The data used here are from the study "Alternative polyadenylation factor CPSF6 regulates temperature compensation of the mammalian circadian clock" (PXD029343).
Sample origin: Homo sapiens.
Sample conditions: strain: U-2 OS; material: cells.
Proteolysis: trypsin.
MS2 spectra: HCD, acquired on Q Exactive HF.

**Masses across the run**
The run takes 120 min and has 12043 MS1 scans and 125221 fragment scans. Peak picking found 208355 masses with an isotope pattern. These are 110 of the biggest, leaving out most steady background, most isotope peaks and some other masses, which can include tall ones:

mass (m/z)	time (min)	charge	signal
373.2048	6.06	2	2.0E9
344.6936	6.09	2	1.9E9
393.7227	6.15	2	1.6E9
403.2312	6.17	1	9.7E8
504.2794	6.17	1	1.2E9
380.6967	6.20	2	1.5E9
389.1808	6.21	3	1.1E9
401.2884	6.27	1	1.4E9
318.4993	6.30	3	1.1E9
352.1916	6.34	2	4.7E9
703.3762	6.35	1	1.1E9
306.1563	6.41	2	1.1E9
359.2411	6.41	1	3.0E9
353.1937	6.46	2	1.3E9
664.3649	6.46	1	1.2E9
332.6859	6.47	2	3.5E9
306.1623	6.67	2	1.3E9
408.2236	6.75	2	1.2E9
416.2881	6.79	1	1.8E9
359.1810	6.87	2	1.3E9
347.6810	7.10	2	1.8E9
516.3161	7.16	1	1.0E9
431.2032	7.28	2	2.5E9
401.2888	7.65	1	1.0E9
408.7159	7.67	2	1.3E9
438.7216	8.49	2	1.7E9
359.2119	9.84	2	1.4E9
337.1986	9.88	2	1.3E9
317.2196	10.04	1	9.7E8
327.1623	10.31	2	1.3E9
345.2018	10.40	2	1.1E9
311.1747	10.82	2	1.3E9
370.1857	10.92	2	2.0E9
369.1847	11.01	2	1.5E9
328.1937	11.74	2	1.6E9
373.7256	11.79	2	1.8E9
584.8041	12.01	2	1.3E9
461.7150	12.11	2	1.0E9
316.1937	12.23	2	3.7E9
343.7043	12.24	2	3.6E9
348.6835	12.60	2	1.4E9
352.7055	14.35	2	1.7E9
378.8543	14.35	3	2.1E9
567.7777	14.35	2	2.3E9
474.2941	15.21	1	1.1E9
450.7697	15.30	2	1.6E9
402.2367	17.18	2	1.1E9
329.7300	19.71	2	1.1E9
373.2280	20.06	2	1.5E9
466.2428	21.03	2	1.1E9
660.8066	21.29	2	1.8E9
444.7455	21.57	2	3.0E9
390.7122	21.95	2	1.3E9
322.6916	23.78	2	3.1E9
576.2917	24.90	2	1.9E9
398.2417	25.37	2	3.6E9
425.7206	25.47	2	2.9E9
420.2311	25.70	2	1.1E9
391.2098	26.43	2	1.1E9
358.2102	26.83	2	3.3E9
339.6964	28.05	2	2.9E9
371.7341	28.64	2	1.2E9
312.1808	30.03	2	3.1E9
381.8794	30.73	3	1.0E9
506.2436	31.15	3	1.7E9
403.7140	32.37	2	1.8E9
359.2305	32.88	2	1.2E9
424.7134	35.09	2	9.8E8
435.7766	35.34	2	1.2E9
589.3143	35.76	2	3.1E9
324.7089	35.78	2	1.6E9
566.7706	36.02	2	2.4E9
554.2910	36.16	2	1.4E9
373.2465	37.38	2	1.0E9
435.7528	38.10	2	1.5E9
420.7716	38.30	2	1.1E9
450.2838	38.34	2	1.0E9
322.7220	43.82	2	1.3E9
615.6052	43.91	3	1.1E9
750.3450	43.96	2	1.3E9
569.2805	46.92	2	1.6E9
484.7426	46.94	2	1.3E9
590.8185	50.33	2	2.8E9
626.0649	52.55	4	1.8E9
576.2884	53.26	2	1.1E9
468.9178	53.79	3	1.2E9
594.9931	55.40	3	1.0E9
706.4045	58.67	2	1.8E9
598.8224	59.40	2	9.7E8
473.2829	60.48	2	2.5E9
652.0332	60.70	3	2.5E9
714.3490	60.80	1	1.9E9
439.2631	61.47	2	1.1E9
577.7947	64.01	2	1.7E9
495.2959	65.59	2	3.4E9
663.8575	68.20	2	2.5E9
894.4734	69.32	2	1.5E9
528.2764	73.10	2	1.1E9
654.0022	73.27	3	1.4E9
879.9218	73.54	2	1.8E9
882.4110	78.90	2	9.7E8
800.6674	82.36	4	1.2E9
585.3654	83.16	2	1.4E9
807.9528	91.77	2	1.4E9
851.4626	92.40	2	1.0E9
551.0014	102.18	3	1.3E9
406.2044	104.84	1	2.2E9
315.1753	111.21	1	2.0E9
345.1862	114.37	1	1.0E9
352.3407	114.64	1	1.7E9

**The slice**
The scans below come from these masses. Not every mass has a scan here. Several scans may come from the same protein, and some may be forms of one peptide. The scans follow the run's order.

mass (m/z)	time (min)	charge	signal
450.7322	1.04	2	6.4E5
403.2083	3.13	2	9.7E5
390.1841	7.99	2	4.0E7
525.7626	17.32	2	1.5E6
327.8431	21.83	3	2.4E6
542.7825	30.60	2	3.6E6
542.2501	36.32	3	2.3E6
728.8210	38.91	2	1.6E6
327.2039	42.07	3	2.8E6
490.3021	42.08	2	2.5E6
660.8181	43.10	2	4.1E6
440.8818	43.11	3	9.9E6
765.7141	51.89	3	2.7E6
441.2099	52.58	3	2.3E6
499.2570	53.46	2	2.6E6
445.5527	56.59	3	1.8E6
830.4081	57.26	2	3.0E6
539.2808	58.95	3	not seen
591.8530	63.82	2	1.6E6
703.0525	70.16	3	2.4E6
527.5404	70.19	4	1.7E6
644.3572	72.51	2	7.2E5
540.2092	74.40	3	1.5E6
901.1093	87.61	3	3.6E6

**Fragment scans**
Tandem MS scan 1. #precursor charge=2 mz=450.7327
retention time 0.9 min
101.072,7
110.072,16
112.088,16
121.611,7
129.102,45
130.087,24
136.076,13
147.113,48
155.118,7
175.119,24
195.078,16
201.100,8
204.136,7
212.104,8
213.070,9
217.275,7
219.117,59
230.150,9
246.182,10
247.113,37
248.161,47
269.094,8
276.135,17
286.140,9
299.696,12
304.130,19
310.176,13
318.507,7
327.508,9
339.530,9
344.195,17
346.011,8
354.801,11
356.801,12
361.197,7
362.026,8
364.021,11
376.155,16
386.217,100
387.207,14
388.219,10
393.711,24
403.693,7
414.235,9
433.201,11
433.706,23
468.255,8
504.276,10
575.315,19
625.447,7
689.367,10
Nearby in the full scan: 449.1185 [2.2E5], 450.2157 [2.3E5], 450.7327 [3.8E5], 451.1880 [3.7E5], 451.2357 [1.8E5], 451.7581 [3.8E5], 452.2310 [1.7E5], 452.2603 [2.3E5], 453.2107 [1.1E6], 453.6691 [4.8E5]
Peak identities: y(1) (147.113), y(2) (248.161), y(4) (504.276), y(5) (575.315), y(6) (689.367), y(7)++ (393.711), b(2) (212.104), y(1)-H2O (129.102), y(1)-NH3 (130.087), y(2)-H2O (230.150), b(2)-NH3 (195.078), immonium Q (101.072)
Ranking:
  NPNAQQTK (0.99)
Protein: Helicase-like transcription factor (HLTF, Q14527)

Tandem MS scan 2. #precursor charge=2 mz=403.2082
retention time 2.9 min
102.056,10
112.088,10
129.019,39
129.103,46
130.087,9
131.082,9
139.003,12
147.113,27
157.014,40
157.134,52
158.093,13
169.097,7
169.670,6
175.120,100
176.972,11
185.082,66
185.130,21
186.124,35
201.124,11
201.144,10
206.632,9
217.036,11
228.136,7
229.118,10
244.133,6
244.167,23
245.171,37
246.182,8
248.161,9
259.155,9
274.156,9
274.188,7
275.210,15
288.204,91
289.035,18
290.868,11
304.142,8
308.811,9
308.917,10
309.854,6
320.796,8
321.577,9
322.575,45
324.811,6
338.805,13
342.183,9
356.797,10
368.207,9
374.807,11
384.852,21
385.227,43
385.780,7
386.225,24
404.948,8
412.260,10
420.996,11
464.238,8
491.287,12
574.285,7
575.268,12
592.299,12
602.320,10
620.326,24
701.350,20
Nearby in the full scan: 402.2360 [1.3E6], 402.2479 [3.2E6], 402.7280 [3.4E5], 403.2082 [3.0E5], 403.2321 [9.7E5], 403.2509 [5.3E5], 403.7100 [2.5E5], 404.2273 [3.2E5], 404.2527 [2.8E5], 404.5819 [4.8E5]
Peak identities: y(1) (147.113), y(2) (248.161), y(4) (464.238), y(5) (592.299), b(3) (342.183), y(1)-H2O (129.103), y(1)-NH3 (130.087), y(5)-H2O (574.285), y(5)-NH3 (575.268), a(2) (186.124), immonium E (102.056)
Ranking:
  NVQSETK (0.85)
Protein: Helicase-like transcription factor (HLTF, Q14527)

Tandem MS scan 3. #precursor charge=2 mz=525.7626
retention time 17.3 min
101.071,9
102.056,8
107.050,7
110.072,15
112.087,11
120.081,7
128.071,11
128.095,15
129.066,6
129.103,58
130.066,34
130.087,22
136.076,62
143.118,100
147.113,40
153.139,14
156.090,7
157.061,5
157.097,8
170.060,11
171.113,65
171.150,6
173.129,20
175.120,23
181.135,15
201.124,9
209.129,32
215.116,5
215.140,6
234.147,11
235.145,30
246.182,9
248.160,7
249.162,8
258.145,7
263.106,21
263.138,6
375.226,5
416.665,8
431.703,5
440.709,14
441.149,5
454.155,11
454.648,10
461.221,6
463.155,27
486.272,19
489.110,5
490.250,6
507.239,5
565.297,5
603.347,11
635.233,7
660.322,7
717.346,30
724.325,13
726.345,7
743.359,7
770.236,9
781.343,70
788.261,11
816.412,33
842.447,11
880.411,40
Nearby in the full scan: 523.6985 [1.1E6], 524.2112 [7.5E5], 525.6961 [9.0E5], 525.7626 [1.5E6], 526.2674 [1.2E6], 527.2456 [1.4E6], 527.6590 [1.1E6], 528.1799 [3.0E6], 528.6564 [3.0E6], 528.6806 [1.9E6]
Peak identities: y(1) (147.113), y(2) (246.182), y(3) (375.226), y(4) (490.250), y(6) (724.325), y(7) (781.343), y(8) (880.411), y(8)++ (440.709), b(2) (171.113), y(1)-H2O (129.103), y(1)-NH3 (130.087), y(6)-CH4SO (660.322), y(7)-CH4SO (717.346), y(8)-CH4SO (816.412), y(8)-H2O++ (431.703), a(2) (143.118), immonium E (102.056)
Ranking:
  AVVGSM(+15.99)DEVK (0.99)
Protein: Septin-10 (SEPTIN10, Q9P0V9)

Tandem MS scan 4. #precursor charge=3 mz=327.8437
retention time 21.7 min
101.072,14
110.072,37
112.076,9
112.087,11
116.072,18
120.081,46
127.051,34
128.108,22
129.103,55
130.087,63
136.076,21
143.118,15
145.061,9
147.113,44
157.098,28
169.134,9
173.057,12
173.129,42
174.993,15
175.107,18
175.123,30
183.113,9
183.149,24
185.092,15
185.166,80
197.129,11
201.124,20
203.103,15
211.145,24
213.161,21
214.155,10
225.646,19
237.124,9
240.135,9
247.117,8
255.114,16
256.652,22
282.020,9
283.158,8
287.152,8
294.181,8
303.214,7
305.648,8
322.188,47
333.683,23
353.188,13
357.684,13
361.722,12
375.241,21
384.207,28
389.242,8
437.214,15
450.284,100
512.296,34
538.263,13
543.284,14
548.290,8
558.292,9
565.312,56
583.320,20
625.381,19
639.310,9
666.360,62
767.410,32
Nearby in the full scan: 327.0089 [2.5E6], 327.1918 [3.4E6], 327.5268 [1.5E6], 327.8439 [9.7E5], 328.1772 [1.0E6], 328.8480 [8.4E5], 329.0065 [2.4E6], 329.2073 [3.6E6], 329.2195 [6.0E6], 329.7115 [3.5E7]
Peak identities: y(1) (175.123), y(3) (375.241), y(4) (512.296), y(4)++ (256.652), y(5) (625.381), y(6)++ (361.722), b(2) (173.057), a(2) (145.061), immonium H (110.072), immonium R-NH3 (112.087)
Ranking:
  GDSPLHSIR (0.90)
Protein: Helicase-like transcription factor (HLTF, Q14527)
Probable co-eluting peptide: IVTTDFRK (3+, m/z 327.19): y(1) (147.113), b(2) (213.161), y(2) (303.214), y(3) (450.284), y(4) (565.312), y(5) (666.360), y(6) (767.410)

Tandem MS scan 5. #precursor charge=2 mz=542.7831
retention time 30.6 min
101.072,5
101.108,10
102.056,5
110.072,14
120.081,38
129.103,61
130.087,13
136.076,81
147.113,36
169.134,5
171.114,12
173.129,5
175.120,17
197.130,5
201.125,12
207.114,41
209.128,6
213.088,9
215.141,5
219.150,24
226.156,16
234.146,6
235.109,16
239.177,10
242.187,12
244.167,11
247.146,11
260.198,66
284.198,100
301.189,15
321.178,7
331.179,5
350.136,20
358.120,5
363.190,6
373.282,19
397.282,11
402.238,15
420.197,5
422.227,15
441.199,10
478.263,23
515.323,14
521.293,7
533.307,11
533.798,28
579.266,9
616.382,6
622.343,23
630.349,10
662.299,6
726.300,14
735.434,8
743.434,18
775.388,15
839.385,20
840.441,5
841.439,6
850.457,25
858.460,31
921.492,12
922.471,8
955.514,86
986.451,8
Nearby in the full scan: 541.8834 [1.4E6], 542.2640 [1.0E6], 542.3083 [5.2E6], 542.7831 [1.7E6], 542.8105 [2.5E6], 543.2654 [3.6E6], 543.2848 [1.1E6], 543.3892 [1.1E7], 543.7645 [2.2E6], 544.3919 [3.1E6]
Peak identities: y(1) (147.113), y(2) (234.146), y(3) (321.178), y(4) (422.227), y(5) (521.293), y(6) (622.343), y(7) (735.434), y(8) (850.457), y(9) (921.492), b(2) (235.109), b(3) (350.136), y(1)-H2O (129.103), y(1)-NH3 (130.087), a(2) (207.114), immonium K (101.108), immonium Y (136.076)
Ranking:
  YADITVTSSK (0.99)
Protein: Microtubule-actin cross-linking factor 1, isoforms 1/2/3/4/5 (MACF1, Q9UPN3)
Probable co-eluting peptide: KPDIDITGPK (2+, m/z 542.31): b(2) (226.156), y(2) (244.167), y(3) (301.189), y(4) (402.238), y(5) (515.323), y(6) (630.349), y(7) (743.434), y(8) (858.460), y(9) (955.514)

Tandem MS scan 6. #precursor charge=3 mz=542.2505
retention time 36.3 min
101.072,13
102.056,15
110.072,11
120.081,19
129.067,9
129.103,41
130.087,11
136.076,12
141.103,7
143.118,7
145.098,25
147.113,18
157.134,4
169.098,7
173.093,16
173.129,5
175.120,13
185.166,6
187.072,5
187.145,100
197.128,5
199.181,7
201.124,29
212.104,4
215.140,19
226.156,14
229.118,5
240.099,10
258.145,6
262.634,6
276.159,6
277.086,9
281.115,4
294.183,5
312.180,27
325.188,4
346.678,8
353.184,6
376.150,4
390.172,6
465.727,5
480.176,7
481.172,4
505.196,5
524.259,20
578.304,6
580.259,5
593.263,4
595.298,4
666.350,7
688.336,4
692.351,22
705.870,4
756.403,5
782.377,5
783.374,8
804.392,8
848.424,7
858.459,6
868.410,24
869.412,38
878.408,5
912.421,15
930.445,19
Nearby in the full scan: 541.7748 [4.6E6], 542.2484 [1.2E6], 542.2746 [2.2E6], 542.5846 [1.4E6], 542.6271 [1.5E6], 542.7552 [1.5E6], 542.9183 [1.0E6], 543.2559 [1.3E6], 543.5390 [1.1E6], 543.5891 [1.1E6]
Peak identities: y(1) (175.120), y(2) (312.180), y(4) (524.259), y(4)++ (262.634), y(5) (595.298), y(6) (692.351), y(6)++ (346.678), y(8) (878.408), b(2) (229.118), b(3) (376.150), b(4) (505.196), a(2) (201.124), internal IM(+15.99)E (390.172), immonium E (102.056), immonium H (110.072)
Ranking:
  DIM(+15.99)EIEGEPAPDHR (0.99)
Protein: Microtubule-actin cross-linking factor 1, isoforms 1/2/3/4/5 (MACF1, Q9UPN3)

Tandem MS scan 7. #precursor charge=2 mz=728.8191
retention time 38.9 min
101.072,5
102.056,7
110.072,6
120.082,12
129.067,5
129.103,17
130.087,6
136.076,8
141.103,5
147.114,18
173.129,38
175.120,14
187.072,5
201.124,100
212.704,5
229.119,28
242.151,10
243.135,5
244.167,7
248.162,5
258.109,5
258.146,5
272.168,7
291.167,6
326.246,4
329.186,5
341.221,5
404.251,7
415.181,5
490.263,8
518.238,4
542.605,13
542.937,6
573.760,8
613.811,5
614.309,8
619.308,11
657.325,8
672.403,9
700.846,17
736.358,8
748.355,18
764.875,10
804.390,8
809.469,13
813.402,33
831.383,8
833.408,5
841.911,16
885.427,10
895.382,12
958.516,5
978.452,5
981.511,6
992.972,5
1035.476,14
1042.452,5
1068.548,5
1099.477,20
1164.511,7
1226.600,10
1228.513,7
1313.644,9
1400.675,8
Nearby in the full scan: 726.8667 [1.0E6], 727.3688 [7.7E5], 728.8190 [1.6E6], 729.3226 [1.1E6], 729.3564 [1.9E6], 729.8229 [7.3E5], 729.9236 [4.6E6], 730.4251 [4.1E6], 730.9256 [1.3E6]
Peak identities: y(1) (147.114), y(2) (248.162), y(4) (490.263), y(5) (619.308), y(6) (748.355), y(7) (895.382), y(8) (1042.452), y(9) (1099.477), y(10) (1228.513), b(2) (229.119), b(4) (415.181), y(1)-H2O (129.103), y(1)-NH3 (130.087), y(7)-CH4SO (831.383), y(8)-CH4SO (978.452), y(9)-CH4SO (1035.476), a(2) (201.124), immonium Q (101.072), immonium E (102.056), immonium F (120.082)
Ranking:
  DIEGFM(+15.99)EENQTK (0.99)
Protein: Microtubule-actin cross-linking factor 1, isoforms 1/2/3/4/5 (MACF1, Q9UPN3)

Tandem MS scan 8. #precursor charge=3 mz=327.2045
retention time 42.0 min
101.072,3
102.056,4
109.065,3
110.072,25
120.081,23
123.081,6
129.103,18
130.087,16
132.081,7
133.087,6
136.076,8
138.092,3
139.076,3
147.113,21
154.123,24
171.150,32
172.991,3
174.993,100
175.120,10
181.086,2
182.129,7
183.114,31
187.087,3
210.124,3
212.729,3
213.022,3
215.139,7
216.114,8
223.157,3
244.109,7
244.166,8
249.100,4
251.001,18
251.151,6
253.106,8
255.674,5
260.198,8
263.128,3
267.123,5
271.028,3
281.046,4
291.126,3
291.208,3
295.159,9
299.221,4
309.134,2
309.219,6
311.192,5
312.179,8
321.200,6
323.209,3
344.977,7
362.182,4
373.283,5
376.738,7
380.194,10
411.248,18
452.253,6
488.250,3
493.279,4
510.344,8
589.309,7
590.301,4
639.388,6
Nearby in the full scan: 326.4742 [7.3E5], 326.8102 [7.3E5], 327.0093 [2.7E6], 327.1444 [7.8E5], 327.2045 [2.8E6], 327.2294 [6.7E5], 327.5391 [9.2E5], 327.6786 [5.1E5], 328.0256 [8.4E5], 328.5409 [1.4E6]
Peak identities: y(1) (147.113), y(2) (260.198), y(3) (373.283), y(4) (510.344), y(4)++ (255.674), y(5) (639.388), y(6)++ (376.738), y(1)-H2O (129.103), y(1)-NH3 (130.087), y(5)-H2O++ (311.192), b(2)-H2O (210.124), b(3)-H2O (323.209), b(4)-H2O (452.253), b(5)-H2O (589.309), b(5)-NH3 (590.301), b(5)-H2O++ (295.159), a(1) (101.072), p-H2O+++ (321.200), internal LEH-H2O (362.182), internal LEH (380.194), internal LEHL (493.279), immonium E (102.056), immonium H (110.072)
Ranking:
  QVLEHLLK (0.99)
Protein: Vacuolar-sorting protein SNF8 (SNF8, Q96H20)

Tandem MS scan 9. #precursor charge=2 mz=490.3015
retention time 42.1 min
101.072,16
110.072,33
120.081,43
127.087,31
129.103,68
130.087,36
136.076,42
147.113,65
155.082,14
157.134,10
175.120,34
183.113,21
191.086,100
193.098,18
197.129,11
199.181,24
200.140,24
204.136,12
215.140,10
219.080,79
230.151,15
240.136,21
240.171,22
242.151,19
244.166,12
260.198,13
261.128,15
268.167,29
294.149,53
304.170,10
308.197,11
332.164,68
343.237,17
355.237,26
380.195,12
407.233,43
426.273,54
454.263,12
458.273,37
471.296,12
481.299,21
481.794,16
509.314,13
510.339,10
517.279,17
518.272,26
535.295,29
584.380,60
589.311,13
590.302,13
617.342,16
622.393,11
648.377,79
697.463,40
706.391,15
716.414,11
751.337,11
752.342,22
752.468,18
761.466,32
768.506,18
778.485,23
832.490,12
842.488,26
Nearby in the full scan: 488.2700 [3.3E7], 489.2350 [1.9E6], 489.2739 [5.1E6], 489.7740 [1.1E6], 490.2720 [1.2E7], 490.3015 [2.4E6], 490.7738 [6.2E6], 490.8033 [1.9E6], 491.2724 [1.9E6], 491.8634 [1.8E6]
Same neutral mass as scan 8, in a different charge state and at about the same time. Shared peaks include scan 8's y(1), y(2) and y(4).
Peak identities: y(1) (147.113), y(2) (260.198), y(4) (510.339), y(6) (752.468), y(7)++ (426.273), y(1)-H2O (129.103), y(1)-NH3 (130.087), b(5)-H2O (589.311), a(1) (101.072), a(2) (200.140), p-H2O++ (481.299), p-NH3++ (481.794), immonium H (110.072)
Ranking:
  QVLEHLLK (0.99)
Protein: Vacuolar-sorting protein SNF8 (SNF8, Q96H20)
Probable co-eluting peptide: M(+15.99)AILQIM(+15.99)K (2+, m/z 490.27): b(2) (219.080), y(2) (294.149), b(3) (332.164), y(3) (407.233), y(4) (535.295), y(5) (648.377), y(6) (761.466)

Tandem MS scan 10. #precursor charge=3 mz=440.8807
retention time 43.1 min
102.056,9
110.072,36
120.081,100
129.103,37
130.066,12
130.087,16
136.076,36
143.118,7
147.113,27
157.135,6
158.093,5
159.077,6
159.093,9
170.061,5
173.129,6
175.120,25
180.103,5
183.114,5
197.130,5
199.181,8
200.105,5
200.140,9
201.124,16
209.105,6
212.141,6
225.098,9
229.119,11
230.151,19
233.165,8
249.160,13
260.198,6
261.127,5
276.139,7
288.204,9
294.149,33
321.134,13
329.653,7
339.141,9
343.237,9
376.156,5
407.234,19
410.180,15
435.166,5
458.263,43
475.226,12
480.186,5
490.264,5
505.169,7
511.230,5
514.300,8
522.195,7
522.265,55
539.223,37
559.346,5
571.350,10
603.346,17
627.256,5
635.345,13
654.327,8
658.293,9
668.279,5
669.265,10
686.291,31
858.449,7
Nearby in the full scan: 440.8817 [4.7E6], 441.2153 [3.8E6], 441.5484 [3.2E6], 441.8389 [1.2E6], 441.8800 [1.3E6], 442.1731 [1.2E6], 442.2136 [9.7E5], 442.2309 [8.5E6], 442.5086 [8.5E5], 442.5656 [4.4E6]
Peak identities: y(1) (147.113), y(2) (294.149), y(3) (407.234), y(4) (522.265), y(5) (635.345), b(3) (339.141), b(4) (410.180), b(5) (539.223), b(6) (686.291), y(1)-H2O (129.103), y(1)-NH3 (130.087), y(2)-CH4SO (230.151), y(2)-H2O (276.139), y(3)-CH4SO (343.237), y(4)-CH4SO (458.263), y(5)-CH4SO (571.350), b(3)-H2O (321.134), b(5)-NH3 (522.195), b(6)-H2O (668.279), b(6)-NH3 (669.265), a(5) (511.230), a(6) (658.293), internal LD-CO (201.124), internal HA (209.105), internal SH (225.098), internal LD (229.119), internal IM(+15.99) (261.127), internal DIM(+15.99) (376.156), immonium E (102.056), immonium H (110.072), immonium F (120.081)
Ranking:
  NSHAEFLDIM(+15.99)K (0.99)
Protein: Deoxyribonuclease TATDN1 (TATDN1, Q6P1N9)

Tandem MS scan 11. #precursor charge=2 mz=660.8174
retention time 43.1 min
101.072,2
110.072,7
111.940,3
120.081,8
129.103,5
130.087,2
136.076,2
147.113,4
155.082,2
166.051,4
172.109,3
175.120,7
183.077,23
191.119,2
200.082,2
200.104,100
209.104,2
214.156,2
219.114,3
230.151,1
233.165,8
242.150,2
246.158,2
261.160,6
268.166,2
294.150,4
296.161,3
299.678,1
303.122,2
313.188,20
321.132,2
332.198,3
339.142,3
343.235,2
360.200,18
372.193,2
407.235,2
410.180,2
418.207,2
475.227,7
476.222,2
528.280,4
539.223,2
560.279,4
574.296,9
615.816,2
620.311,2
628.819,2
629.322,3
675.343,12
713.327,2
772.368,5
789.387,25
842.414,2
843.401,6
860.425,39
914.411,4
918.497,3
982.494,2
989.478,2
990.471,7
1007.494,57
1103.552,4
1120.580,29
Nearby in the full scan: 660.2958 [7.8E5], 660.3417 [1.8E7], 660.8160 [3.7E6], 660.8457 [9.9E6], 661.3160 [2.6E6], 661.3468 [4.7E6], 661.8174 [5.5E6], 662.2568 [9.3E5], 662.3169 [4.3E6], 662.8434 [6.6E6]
The same neutral mass as scan 10, in a different charge state and at about the same time. Recurring here: that scan's b(3), b(4), b(5), y(1), y(2) and y(3).
Peak identities: y(1) (147.113), y(2) (294.150), y(3) (407.235), y(8) (982.494), y(9)++ (560.279), b(3) (339.142), b(4) (410.180), b(5) (539.223), b(8) (914.411), y(1)-H2O (129.103), y(1)-NH3 (130.087), y(2)-CH4SO (230.151), y(3)-CH4SO (343.235), y(8)-CH4SO (918.497), y(9)-CH4SO++ (528.280), b(3)-H2O (321.132), p-CH4SO++ (628.819), immonium H (110.072), immonium F (120.081), p-CH4SO++ 13C (629.322)
Ranking:
  NSHAEFLDIM(+15.99)K (0.90)
Protein: Deoxyribonuclease TATDN1 (TATDN1, Q6P1N9)
Probable co-eluting peptide: AQIFANTVDNAR (2+, m/z 660.35): y(1) (175.120), b(2) (200.104), y(2) (246.158), b(3) (313.188), y(3) (360.200), y(4) (475.227), y(5) (574.296), y(6) (675.343), y(7) (789.387), y(8) (860.425), y(9) (1007.494), y(10) (1120.580)

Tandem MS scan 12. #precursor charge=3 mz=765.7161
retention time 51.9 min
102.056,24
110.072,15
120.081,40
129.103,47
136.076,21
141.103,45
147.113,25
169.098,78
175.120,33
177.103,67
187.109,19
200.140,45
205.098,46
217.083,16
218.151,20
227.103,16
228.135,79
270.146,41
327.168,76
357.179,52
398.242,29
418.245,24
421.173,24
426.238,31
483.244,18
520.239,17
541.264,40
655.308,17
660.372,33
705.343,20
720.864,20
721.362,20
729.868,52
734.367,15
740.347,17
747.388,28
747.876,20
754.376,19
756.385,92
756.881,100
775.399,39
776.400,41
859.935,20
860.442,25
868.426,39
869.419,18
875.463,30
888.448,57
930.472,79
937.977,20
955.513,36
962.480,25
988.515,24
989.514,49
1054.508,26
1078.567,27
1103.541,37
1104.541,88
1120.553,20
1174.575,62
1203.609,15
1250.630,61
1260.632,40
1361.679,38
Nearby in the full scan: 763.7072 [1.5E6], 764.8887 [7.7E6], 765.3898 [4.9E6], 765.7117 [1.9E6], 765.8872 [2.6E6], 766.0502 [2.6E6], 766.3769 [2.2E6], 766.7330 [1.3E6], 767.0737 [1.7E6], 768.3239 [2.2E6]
Peak identities: y(1) (147.113), y(2) (218.151), y(6) (740.347), y(9) (1054.508), y(11) (1250.630), y(15)++ (859.935), y(16)++ (888.448), y(17)++ (937.977), b(2) (205.098), b(4) (421.173), b(5) (520.239), y(1)-H2O (129.103), y(2)-H2O (200.140), a(2) (177.103), internal VQE (357.179), immonium E (102.056), immonium F (120.081), immonium Y (136.076), y(15)++ 13C (860.442)
Ranking:
  GFTDVGPENKPVSVQETYEAK (0.90)
Protein: Septin-10 (SEPTIN10, Q9P0V9)

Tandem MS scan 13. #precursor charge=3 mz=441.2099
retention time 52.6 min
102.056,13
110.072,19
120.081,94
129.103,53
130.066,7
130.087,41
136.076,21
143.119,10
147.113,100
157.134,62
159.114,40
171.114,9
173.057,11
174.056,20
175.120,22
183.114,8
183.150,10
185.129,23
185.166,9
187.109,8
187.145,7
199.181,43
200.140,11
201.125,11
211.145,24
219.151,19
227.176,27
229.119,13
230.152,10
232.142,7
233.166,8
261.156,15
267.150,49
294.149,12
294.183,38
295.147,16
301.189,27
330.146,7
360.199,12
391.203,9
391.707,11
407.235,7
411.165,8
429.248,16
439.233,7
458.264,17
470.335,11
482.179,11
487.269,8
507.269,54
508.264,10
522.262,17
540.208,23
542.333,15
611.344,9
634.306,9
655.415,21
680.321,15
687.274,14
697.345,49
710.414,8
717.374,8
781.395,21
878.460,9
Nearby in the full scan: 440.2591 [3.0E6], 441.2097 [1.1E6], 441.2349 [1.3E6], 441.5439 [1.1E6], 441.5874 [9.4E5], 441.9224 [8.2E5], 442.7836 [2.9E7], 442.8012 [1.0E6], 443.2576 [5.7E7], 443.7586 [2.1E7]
Relative to scan 10, this peptide measures about 0.99 Da heavier. Recurring here: scan 10's y(1), y(2), y(3) and y(4). Moved by the same mass: scan 10's b(4) to 411.165, b(5) to 540.208, b(6) to 687.274.
Peak identities: y(1) (147.113), y(2) (294.149), y(3) (407.235), y(4) (522.262), y(6)++ (391.707), b(4) (411.165), b(5) (540.208), b(6) (687.274), y(1)-H2O (129.103), y(1)-NH3 (130.087), y(2)-CH4SO (230.152), y(4)-CH4SO (458.264), immonium E (102.056), immonium H (110.072), immonium F (120.081)
Ranking:
  N(+0.98)SHAEFLDIM(+15.99)K (0.95)
Protein: Deoxyribonuclease TATDN1 (TATDN1, Q6P1N9)

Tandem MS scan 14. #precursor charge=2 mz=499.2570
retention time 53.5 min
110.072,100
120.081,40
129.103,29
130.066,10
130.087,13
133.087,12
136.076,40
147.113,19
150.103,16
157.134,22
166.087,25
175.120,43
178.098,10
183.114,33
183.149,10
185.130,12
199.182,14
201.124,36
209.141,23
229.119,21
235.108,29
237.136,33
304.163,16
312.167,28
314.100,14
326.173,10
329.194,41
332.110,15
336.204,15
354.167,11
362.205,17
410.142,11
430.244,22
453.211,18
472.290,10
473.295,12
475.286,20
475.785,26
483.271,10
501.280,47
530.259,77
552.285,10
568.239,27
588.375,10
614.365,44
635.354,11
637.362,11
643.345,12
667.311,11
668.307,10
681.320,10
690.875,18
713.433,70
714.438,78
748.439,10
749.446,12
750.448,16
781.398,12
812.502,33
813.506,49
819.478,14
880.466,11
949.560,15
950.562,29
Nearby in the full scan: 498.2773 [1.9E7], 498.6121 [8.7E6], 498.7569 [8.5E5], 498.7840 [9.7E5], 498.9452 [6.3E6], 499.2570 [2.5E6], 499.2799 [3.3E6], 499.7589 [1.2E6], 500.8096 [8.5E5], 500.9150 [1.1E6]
Peak identities: y(1) (147.113), y(3) (362.205), y(4) (475.286), y(5) (588.375), b(3) (410.142), y(1)-H2O (129.103), y(1)-NH3 (130.087), a(2) (235.108), immonium F (120.081)
Ranking:
  DFM(+15.99)LITNK (0.90)
Protein: Protein Churchill (CHURC1, Q8WUH1)
Probable co-eluting peptide: LDDTVHVVIATPGR (3+, m/z 498.28): y(1) (175.120), b(2) (229.119), y(3) (329.194), y(4) (430.244), y(5) (501.280), y(6) (614.365), b(6) (681.320), y(7) (713.433), y(8) (812.502), y(9) (949.560)

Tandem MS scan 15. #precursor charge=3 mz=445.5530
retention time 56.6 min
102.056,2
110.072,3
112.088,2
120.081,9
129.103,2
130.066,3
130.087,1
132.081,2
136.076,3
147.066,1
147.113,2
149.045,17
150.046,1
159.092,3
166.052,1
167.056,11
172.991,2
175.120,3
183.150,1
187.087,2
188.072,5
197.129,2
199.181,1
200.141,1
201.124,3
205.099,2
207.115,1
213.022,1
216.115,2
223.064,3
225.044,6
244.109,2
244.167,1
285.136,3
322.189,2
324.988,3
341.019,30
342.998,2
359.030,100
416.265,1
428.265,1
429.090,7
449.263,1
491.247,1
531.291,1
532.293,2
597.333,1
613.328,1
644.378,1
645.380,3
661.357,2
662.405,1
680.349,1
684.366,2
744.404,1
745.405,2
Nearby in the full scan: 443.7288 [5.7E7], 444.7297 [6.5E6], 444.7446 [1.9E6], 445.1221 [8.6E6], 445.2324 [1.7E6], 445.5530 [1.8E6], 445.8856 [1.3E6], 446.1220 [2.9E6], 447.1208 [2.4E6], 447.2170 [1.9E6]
Peak identities: y(1) (175.120), b(2) (285.136), y(4)-H2O (428.265), immonium H (110.072), immonium R-NH3 (112.088), immonium F (120.081), immonium W (159.092)
Ranking:
  FHVGDWM(+15.99)GTIR (0.60)
Protein: Huntingtin (HTT, P42858), if the peptide is right

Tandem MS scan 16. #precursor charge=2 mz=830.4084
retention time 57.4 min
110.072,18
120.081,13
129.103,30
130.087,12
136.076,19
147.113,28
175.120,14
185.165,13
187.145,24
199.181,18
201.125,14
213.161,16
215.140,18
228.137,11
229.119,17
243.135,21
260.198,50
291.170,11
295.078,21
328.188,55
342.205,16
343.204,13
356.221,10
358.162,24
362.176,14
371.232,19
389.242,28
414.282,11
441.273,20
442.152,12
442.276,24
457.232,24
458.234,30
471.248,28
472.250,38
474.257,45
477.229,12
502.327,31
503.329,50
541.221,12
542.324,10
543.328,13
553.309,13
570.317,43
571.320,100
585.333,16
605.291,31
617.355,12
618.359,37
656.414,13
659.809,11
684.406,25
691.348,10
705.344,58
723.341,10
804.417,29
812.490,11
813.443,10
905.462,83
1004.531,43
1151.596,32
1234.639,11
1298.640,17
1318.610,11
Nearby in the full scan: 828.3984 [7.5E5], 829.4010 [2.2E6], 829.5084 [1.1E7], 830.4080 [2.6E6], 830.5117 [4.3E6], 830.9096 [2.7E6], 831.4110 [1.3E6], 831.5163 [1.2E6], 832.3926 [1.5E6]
Peak identities: y(1) (147.113), y(4) (474.257), y(7) (705.344), y(8) (804.417), y(9) (905.462), y(10) (1004.531), y(11) (1151.596), y(12) (1298.640), y(13)++ (723.341), b(2) (215.140), b(3) (362.176), y(1)-H2O (129.103), y(1)-NH3 (130.087), y(4)-NH3 (457.232), y(12)-CH4SO (1234.639), b(6)-CH4SO (691.348), a(2) (187.145), internal M(+15.99)M(+15.99)F (442.152), internal M(+15.99)M(+15.99)FV (541.221), immonium F (120.081)
Ranking:
  TLM(+15.99)M(+15.99)FVTVSGSPTEK (0.99)
Protein: LRP chaperone MESD (MESD, Q14696)

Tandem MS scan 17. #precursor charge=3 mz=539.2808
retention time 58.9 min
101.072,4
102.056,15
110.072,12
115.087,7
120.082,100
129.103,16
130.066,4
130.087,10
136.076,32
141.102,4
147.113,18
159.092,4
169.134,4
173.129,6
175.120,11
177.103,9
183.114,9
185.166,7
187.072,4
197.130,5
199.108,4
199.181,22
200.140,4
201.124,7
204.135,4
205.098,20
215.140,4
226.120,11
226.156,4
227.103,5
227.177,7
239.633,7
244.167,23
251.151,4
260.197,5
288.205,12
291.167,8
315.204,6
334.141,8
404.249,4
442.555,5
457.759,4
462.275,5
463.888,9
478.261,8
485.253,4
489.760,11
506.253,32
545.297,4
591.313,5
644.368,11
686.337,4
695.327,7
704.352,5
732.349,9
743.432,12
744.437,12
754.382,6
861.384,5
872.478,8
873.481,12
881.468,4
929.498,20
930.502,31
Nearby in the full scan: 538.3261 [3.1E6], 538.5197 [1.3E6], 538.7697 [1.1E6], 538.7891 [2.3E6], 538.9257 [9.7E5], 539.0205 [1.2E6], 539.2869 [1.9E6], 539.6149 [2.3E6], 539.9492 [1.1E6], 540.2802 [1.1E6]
Peak identities: y(1) (147.113), y(2) (204.135), y(3) (291.167), y(4) (404.249), y(12)++ (695.327), y(12)+++ (463.888), b(2) (227.177), y(1)-H2O (129.103), y(1)-NH3 (130.087), a(2) (199.181), immonium Q (101.072), immonium E (102.056), immonium H (110.072), immonium F (120.082)
Ranking:
  LLPQAEM(+15.99)FEHLSGK (0.90)
Protein: Microtubule-actin cross-linking factor 1, isoforms 1/2/3/4/5 (MACF1, Q9UPN3)
Probable co-eluting peptide: RWYPEEYEFAPK (3+, m/z 538.93): y(2) (244.167), y(3) (315.204), y(4) (462.275), b(3) (506.253), y(5) (591.313), b(5) (732.349), y(6) (754.382)

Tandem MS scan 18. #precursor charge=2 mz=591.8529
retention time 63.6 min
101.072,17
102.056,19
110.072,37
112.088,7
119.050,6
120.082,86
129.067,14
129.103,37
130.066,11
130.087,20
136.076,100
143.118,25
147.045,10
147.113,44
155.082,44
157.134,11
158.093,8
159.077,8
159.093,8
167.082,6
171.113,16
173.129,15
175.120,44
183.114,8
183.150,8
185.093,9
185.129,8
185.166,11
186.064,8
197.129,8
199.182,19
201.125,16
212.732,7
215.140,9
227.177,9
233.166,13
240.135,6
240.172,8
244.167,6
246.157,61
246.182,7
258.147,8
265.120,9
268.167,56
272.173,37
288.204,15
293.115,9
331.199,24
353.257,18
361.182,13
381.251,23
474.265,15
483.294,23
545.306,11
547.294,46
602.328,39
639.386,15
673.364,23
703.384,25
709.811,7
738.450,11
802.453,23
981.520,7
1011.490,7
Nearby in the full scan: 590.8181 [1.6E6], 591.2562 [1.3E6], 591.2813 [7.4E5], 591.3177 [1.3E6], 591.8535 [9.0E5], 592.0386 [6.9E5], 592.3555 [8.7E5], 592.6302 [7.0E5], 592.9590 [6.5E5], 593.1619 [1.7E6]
Peak identities: y(1) (147.113), y(2) (246.182), y(5) (547.294), y(7) (703.384), y(8) (802.453), b(2) (155.082), b(3) (268.167), b(4) (381.251), y(1)-H2O (129.103), y(1)-NH3 (130.087), y(5)-CH4SO (483.294), y(7)-CH4SO (639.386), y(8)-CH4SO (738.450), a(3) (240.172), a(4) (353.257)
Ranking:
  PGLLVGVPGM(+15.99)VK (0.85)
  PGLLVGVP(+15.99)GMVK (0.15)
Too few site-determining ions to place the modification firmly.
Protein: Glutathione hydrolase 7 (GGT7, Q9UJ14)

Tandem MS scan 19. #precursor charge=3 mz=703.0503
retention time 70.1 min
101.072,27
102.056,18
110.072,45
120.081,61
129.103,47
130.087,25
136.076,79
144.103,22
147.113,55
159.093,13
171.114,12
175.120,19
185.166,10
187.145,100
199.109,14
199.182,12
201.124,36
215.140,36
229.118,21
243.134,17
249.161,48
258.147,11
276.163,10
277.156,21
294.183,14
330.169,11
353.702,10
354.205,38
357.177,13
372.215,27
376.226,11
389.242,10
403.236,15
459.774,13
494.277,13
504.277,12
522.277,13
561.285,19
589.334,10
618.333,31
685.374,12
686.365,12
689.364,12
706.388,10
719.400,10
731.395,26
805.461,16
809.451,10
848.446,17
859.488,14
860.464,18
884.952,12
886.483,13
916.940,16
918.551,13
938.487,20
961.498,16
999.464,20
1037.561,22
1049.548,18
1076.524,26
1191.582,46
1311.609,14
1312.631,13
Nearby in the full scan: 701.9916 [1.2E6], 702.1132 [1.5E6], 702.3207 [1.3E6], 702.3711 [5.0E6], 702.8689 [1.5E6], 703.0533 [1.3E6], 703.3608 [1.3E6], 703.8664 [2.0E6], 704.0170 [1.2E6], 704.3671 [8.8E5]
Peak identities: y(1) (147.113), y(3) (389.242), y(4) (504.277), y(5) (561.285), y(7) (731.395), y(9) (961.498), y(10) (1076.524), b(6) (706.388), b(6)++ (353.702), b(7) (805.461), b(7)++ (403.236), b(8) (918.551), b(8)++ (459.774), y(1)-H2O (129.103), y(1)-NH3 (130.087), y(2)-H2O (258.147), y(3)-NH3 (372.215), b(6)-NH3 (689.364), internal EGLG (357.177), immonium E (102.056), immonium H (110.072)
Ranking:
  KPEHTLVLLDTEGLGDIEK (0.99)
Protein: Guanylate-binding protein 2 (GBP2, P32456)
Probable co-eluting peptide: TIDDLEETLASAK (2+, m/z 703.36): b(2) (215.140), b(3) (330.169), y(7) (719.400), y(8) (848.446), y(11) (1191.582)

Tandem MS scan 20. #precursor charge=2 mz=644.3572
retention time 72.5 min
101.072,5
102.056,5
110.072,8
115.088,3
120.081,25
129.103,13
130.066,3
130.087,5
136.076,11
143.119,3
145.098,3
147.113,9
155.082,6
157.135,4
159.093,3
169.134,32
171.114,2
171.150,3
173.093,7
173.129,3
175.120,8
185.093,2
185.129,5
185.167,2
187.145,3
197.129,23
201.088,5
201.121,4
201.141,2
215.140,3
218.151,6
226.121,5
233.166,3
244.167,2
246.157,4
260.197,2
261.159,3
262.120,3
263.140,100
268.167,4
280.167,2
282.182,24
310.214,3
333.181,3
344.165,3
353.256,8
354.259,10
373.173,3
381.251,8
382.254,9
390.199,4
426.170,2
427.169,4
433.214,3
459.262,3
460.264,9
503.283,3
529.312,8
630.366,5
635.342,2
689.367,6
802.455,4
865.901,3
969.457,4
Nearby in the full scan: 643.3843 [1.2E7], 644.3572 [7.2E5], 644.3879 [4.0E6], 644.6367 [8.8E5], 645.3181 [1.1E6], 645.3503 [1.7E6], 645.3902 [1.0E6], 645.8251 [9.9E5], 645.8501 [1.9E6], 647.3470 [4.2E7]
Peak identities: y(1) (147.113), y(3) (390.199), y(4) (503.283), y(5) (689.367), y(6) (802.455), b(2) (173.093), b(4) (373.173), y(1)-H2O (129.103), y(1)-NH3 (130.087), b(2)-H2O (155.082), b(3)-H2O (226.121), a(2) (145.098), p-H2O++ (635.342), immonium E (102.056), immonium W (159.093)
Ranking:
  ATAELIWLNEK (0.90)
Protein: Microtubule-actin cross-linking factor 1, isoforms 1/2/3/4/5 (MACF1, Q9UPN3)

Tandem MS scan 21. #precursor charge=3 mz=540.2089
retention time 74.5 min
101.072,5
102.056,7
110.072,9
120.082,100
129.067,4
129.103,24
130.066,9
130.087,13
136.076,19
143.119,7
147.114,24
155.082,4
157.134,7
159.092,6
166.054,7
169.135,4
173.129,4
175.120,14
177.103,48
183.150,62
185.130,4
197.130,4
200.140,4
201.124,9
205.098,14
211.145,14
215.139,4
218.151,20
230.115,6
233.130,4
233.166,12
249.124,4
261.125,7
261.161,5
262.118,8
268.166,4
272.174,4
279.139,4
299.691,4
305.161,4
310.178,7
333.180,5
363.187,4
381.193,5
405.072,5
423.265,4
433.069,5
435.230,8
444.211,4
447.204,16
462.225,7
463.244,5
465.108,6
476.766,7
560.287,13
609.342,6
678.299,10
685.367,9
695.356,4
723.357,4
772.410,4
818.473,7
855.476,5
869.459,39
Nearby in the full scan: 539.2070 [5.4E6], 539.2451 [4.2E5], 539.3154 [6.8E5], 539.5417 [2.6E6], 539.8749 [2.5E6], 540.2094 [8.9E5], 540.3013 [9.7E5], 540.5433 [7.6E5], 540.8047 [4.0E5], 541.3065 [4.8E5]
Peak identities: no ion series assigned
Ranking: none found

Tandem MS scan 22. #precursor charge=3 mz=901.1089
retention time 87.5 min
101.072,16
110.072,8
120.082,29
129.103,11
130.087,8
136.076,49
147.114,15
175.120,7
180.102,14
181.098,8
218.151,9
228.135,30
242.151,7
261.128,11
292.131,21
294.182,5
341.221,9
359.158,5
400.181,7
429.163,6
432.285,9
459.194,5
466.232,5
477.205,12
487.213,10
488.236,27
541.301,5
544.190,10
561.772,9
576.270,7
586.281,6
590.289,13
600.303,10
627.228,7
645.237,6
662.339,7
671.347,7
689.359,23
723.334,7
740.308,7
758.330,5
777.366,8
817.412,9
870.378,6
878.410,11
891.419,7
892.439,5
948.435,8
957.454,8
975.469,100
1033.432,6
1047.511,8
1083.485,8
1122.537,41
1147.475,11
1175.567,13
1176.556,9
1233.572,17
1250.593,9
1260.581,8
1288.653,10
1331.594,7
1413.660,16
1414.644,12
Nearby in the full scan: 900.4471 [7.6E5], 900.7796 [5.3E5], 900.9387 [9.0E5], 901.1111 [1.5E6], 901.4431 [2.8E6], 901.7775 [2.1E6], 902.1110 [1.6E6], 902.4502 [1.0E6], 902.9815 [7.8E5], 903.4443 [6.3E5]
Peak identities: y(1) (147.114), y(2) (218.151), y(4) (432.285), y(6) (662.339), y(7) (777.366), y(8) (878.410), y(9) (975.469), y(9)++ (488.236), y(10) (1122.537), y(10)++ (561.772), y(11) (1250.593), y(12) (1413.660), b(2) (261.128), b(4) (477.205), b(5) (590.289), b(6) (689.359), b(8) (891.419), b(9) (948.435), b(10) (1047.511), b(11) (1175.567), b(12) (1288.653), y(1)-H2O (129.103), y(1)-NH3 (130.087), y(9)-H2O (957.454), y(11)-NH3 (1233.572), b(4)-H2O (459.194), b(6)-H2O (671.347), internal VQ (228.135), internal QI (242.151), internal YQ (292.131), internal VQI (341.221), internal VSN(+0.98)G (359.158), internal N(+0.98)GVQ (400.181), internal PTDD (429.163), internal PTDDD (544.190), internal PTDDDT (645.237), immonium Q (101.072), immonium F (120.082), immonium Y (136.076)
Ranking:
  LM(+15.99)SELVSN(+0.98)GVQIYQFPTDDDTIAK (0.95)
Protein: Septin-10 (SEPTIN10, Q9P0V9)

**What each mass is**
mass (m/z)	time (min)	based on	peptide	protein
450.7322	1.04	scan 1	NPNAQQTK	HLTF
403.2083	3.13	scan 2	NVQSETK	HLTF
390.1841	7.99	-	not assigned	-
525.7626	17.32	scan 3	AVVGSM(+15.99)DEVK	SEPTIN10
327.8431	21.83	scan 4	GDSPLHSIR	HLTF
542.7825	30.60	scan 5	YADITVTSSK	MACF1
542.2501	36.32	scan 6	DIM(+15.99)EIEGEPAPDHR	MACF1
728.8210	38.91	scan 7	DIEGFM(+15.99)EENQTK	MACF1
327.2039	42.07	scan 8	QVLEHLLK	SNF8
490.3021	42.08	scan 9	QVLEHLLK	SNF8
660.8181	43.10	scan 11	NSHAEFLDIM(+15.99)K	TATDN1
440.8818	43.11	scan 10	NSHAEFLDIM(+15.99)K	TATDN1
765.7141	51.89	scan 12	GFTDVGPENKPVSVQETYEAK	SEPTIN10
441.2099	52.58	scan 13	N(+0.98)SHAEFLDIM(+15.99)K	TATDN1
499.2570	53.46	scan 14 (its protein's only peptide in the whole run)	DFM(+15.99)LITNK	CHURC1 (rests on one peptide)
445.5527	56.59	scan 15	FHVGDWM(+15.99)GTIR (uncertain)	HTT, if the peptide is right
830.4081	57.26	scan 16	TLM(+15.99)M(+15.99)FVTVSGSPTEK	MESD
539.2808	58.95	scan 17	LLPQAEM(+15.99)FEHLSGK	MACF1
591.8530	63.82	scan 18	PGLLVGVPGM(+15.99)VK (site uncertain)	GGT7
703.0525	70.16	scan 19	KPEHTLVLLDTEGLGDIEK	GBP2
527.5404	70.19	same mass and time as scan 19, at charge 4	KPEHTLVLLDTEGLGDIEK	GBP2
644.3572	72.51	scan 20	ATAELIWLNEK	MACF1
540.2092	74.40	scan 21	not assigned	-
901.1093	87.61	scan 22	LM(+15.99)SELVSN(+0.98)GVQIYQFPTDDDTIAK	SEPTIN10

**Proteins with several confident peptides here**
- Scans 1, 2 and 4: 3 peptides of Helicase-like transcription factor (HLTF, Q14527). These scans cover residues 418-424, 542-550 and 564-571 of its 1009 residues.
- Scans 3, 12 and 22: 3 peptides of Septin-10 (SEPTIN10, Q9P0V9). These scans cover residues 225-248, 260-269 and 331-351 of its 454 residues.
- Scans 5, 6, 7, 17 and 20: 5 peptides of Microtubule-actin cross-linking factor 1, isoforms 1/2/3/4/5 (MACF1, Q9UPN3). These scans cover residues 689-699, 3679-3690, 4067-4080, 4219-4232 and 5543-5552 of its 7388 residues.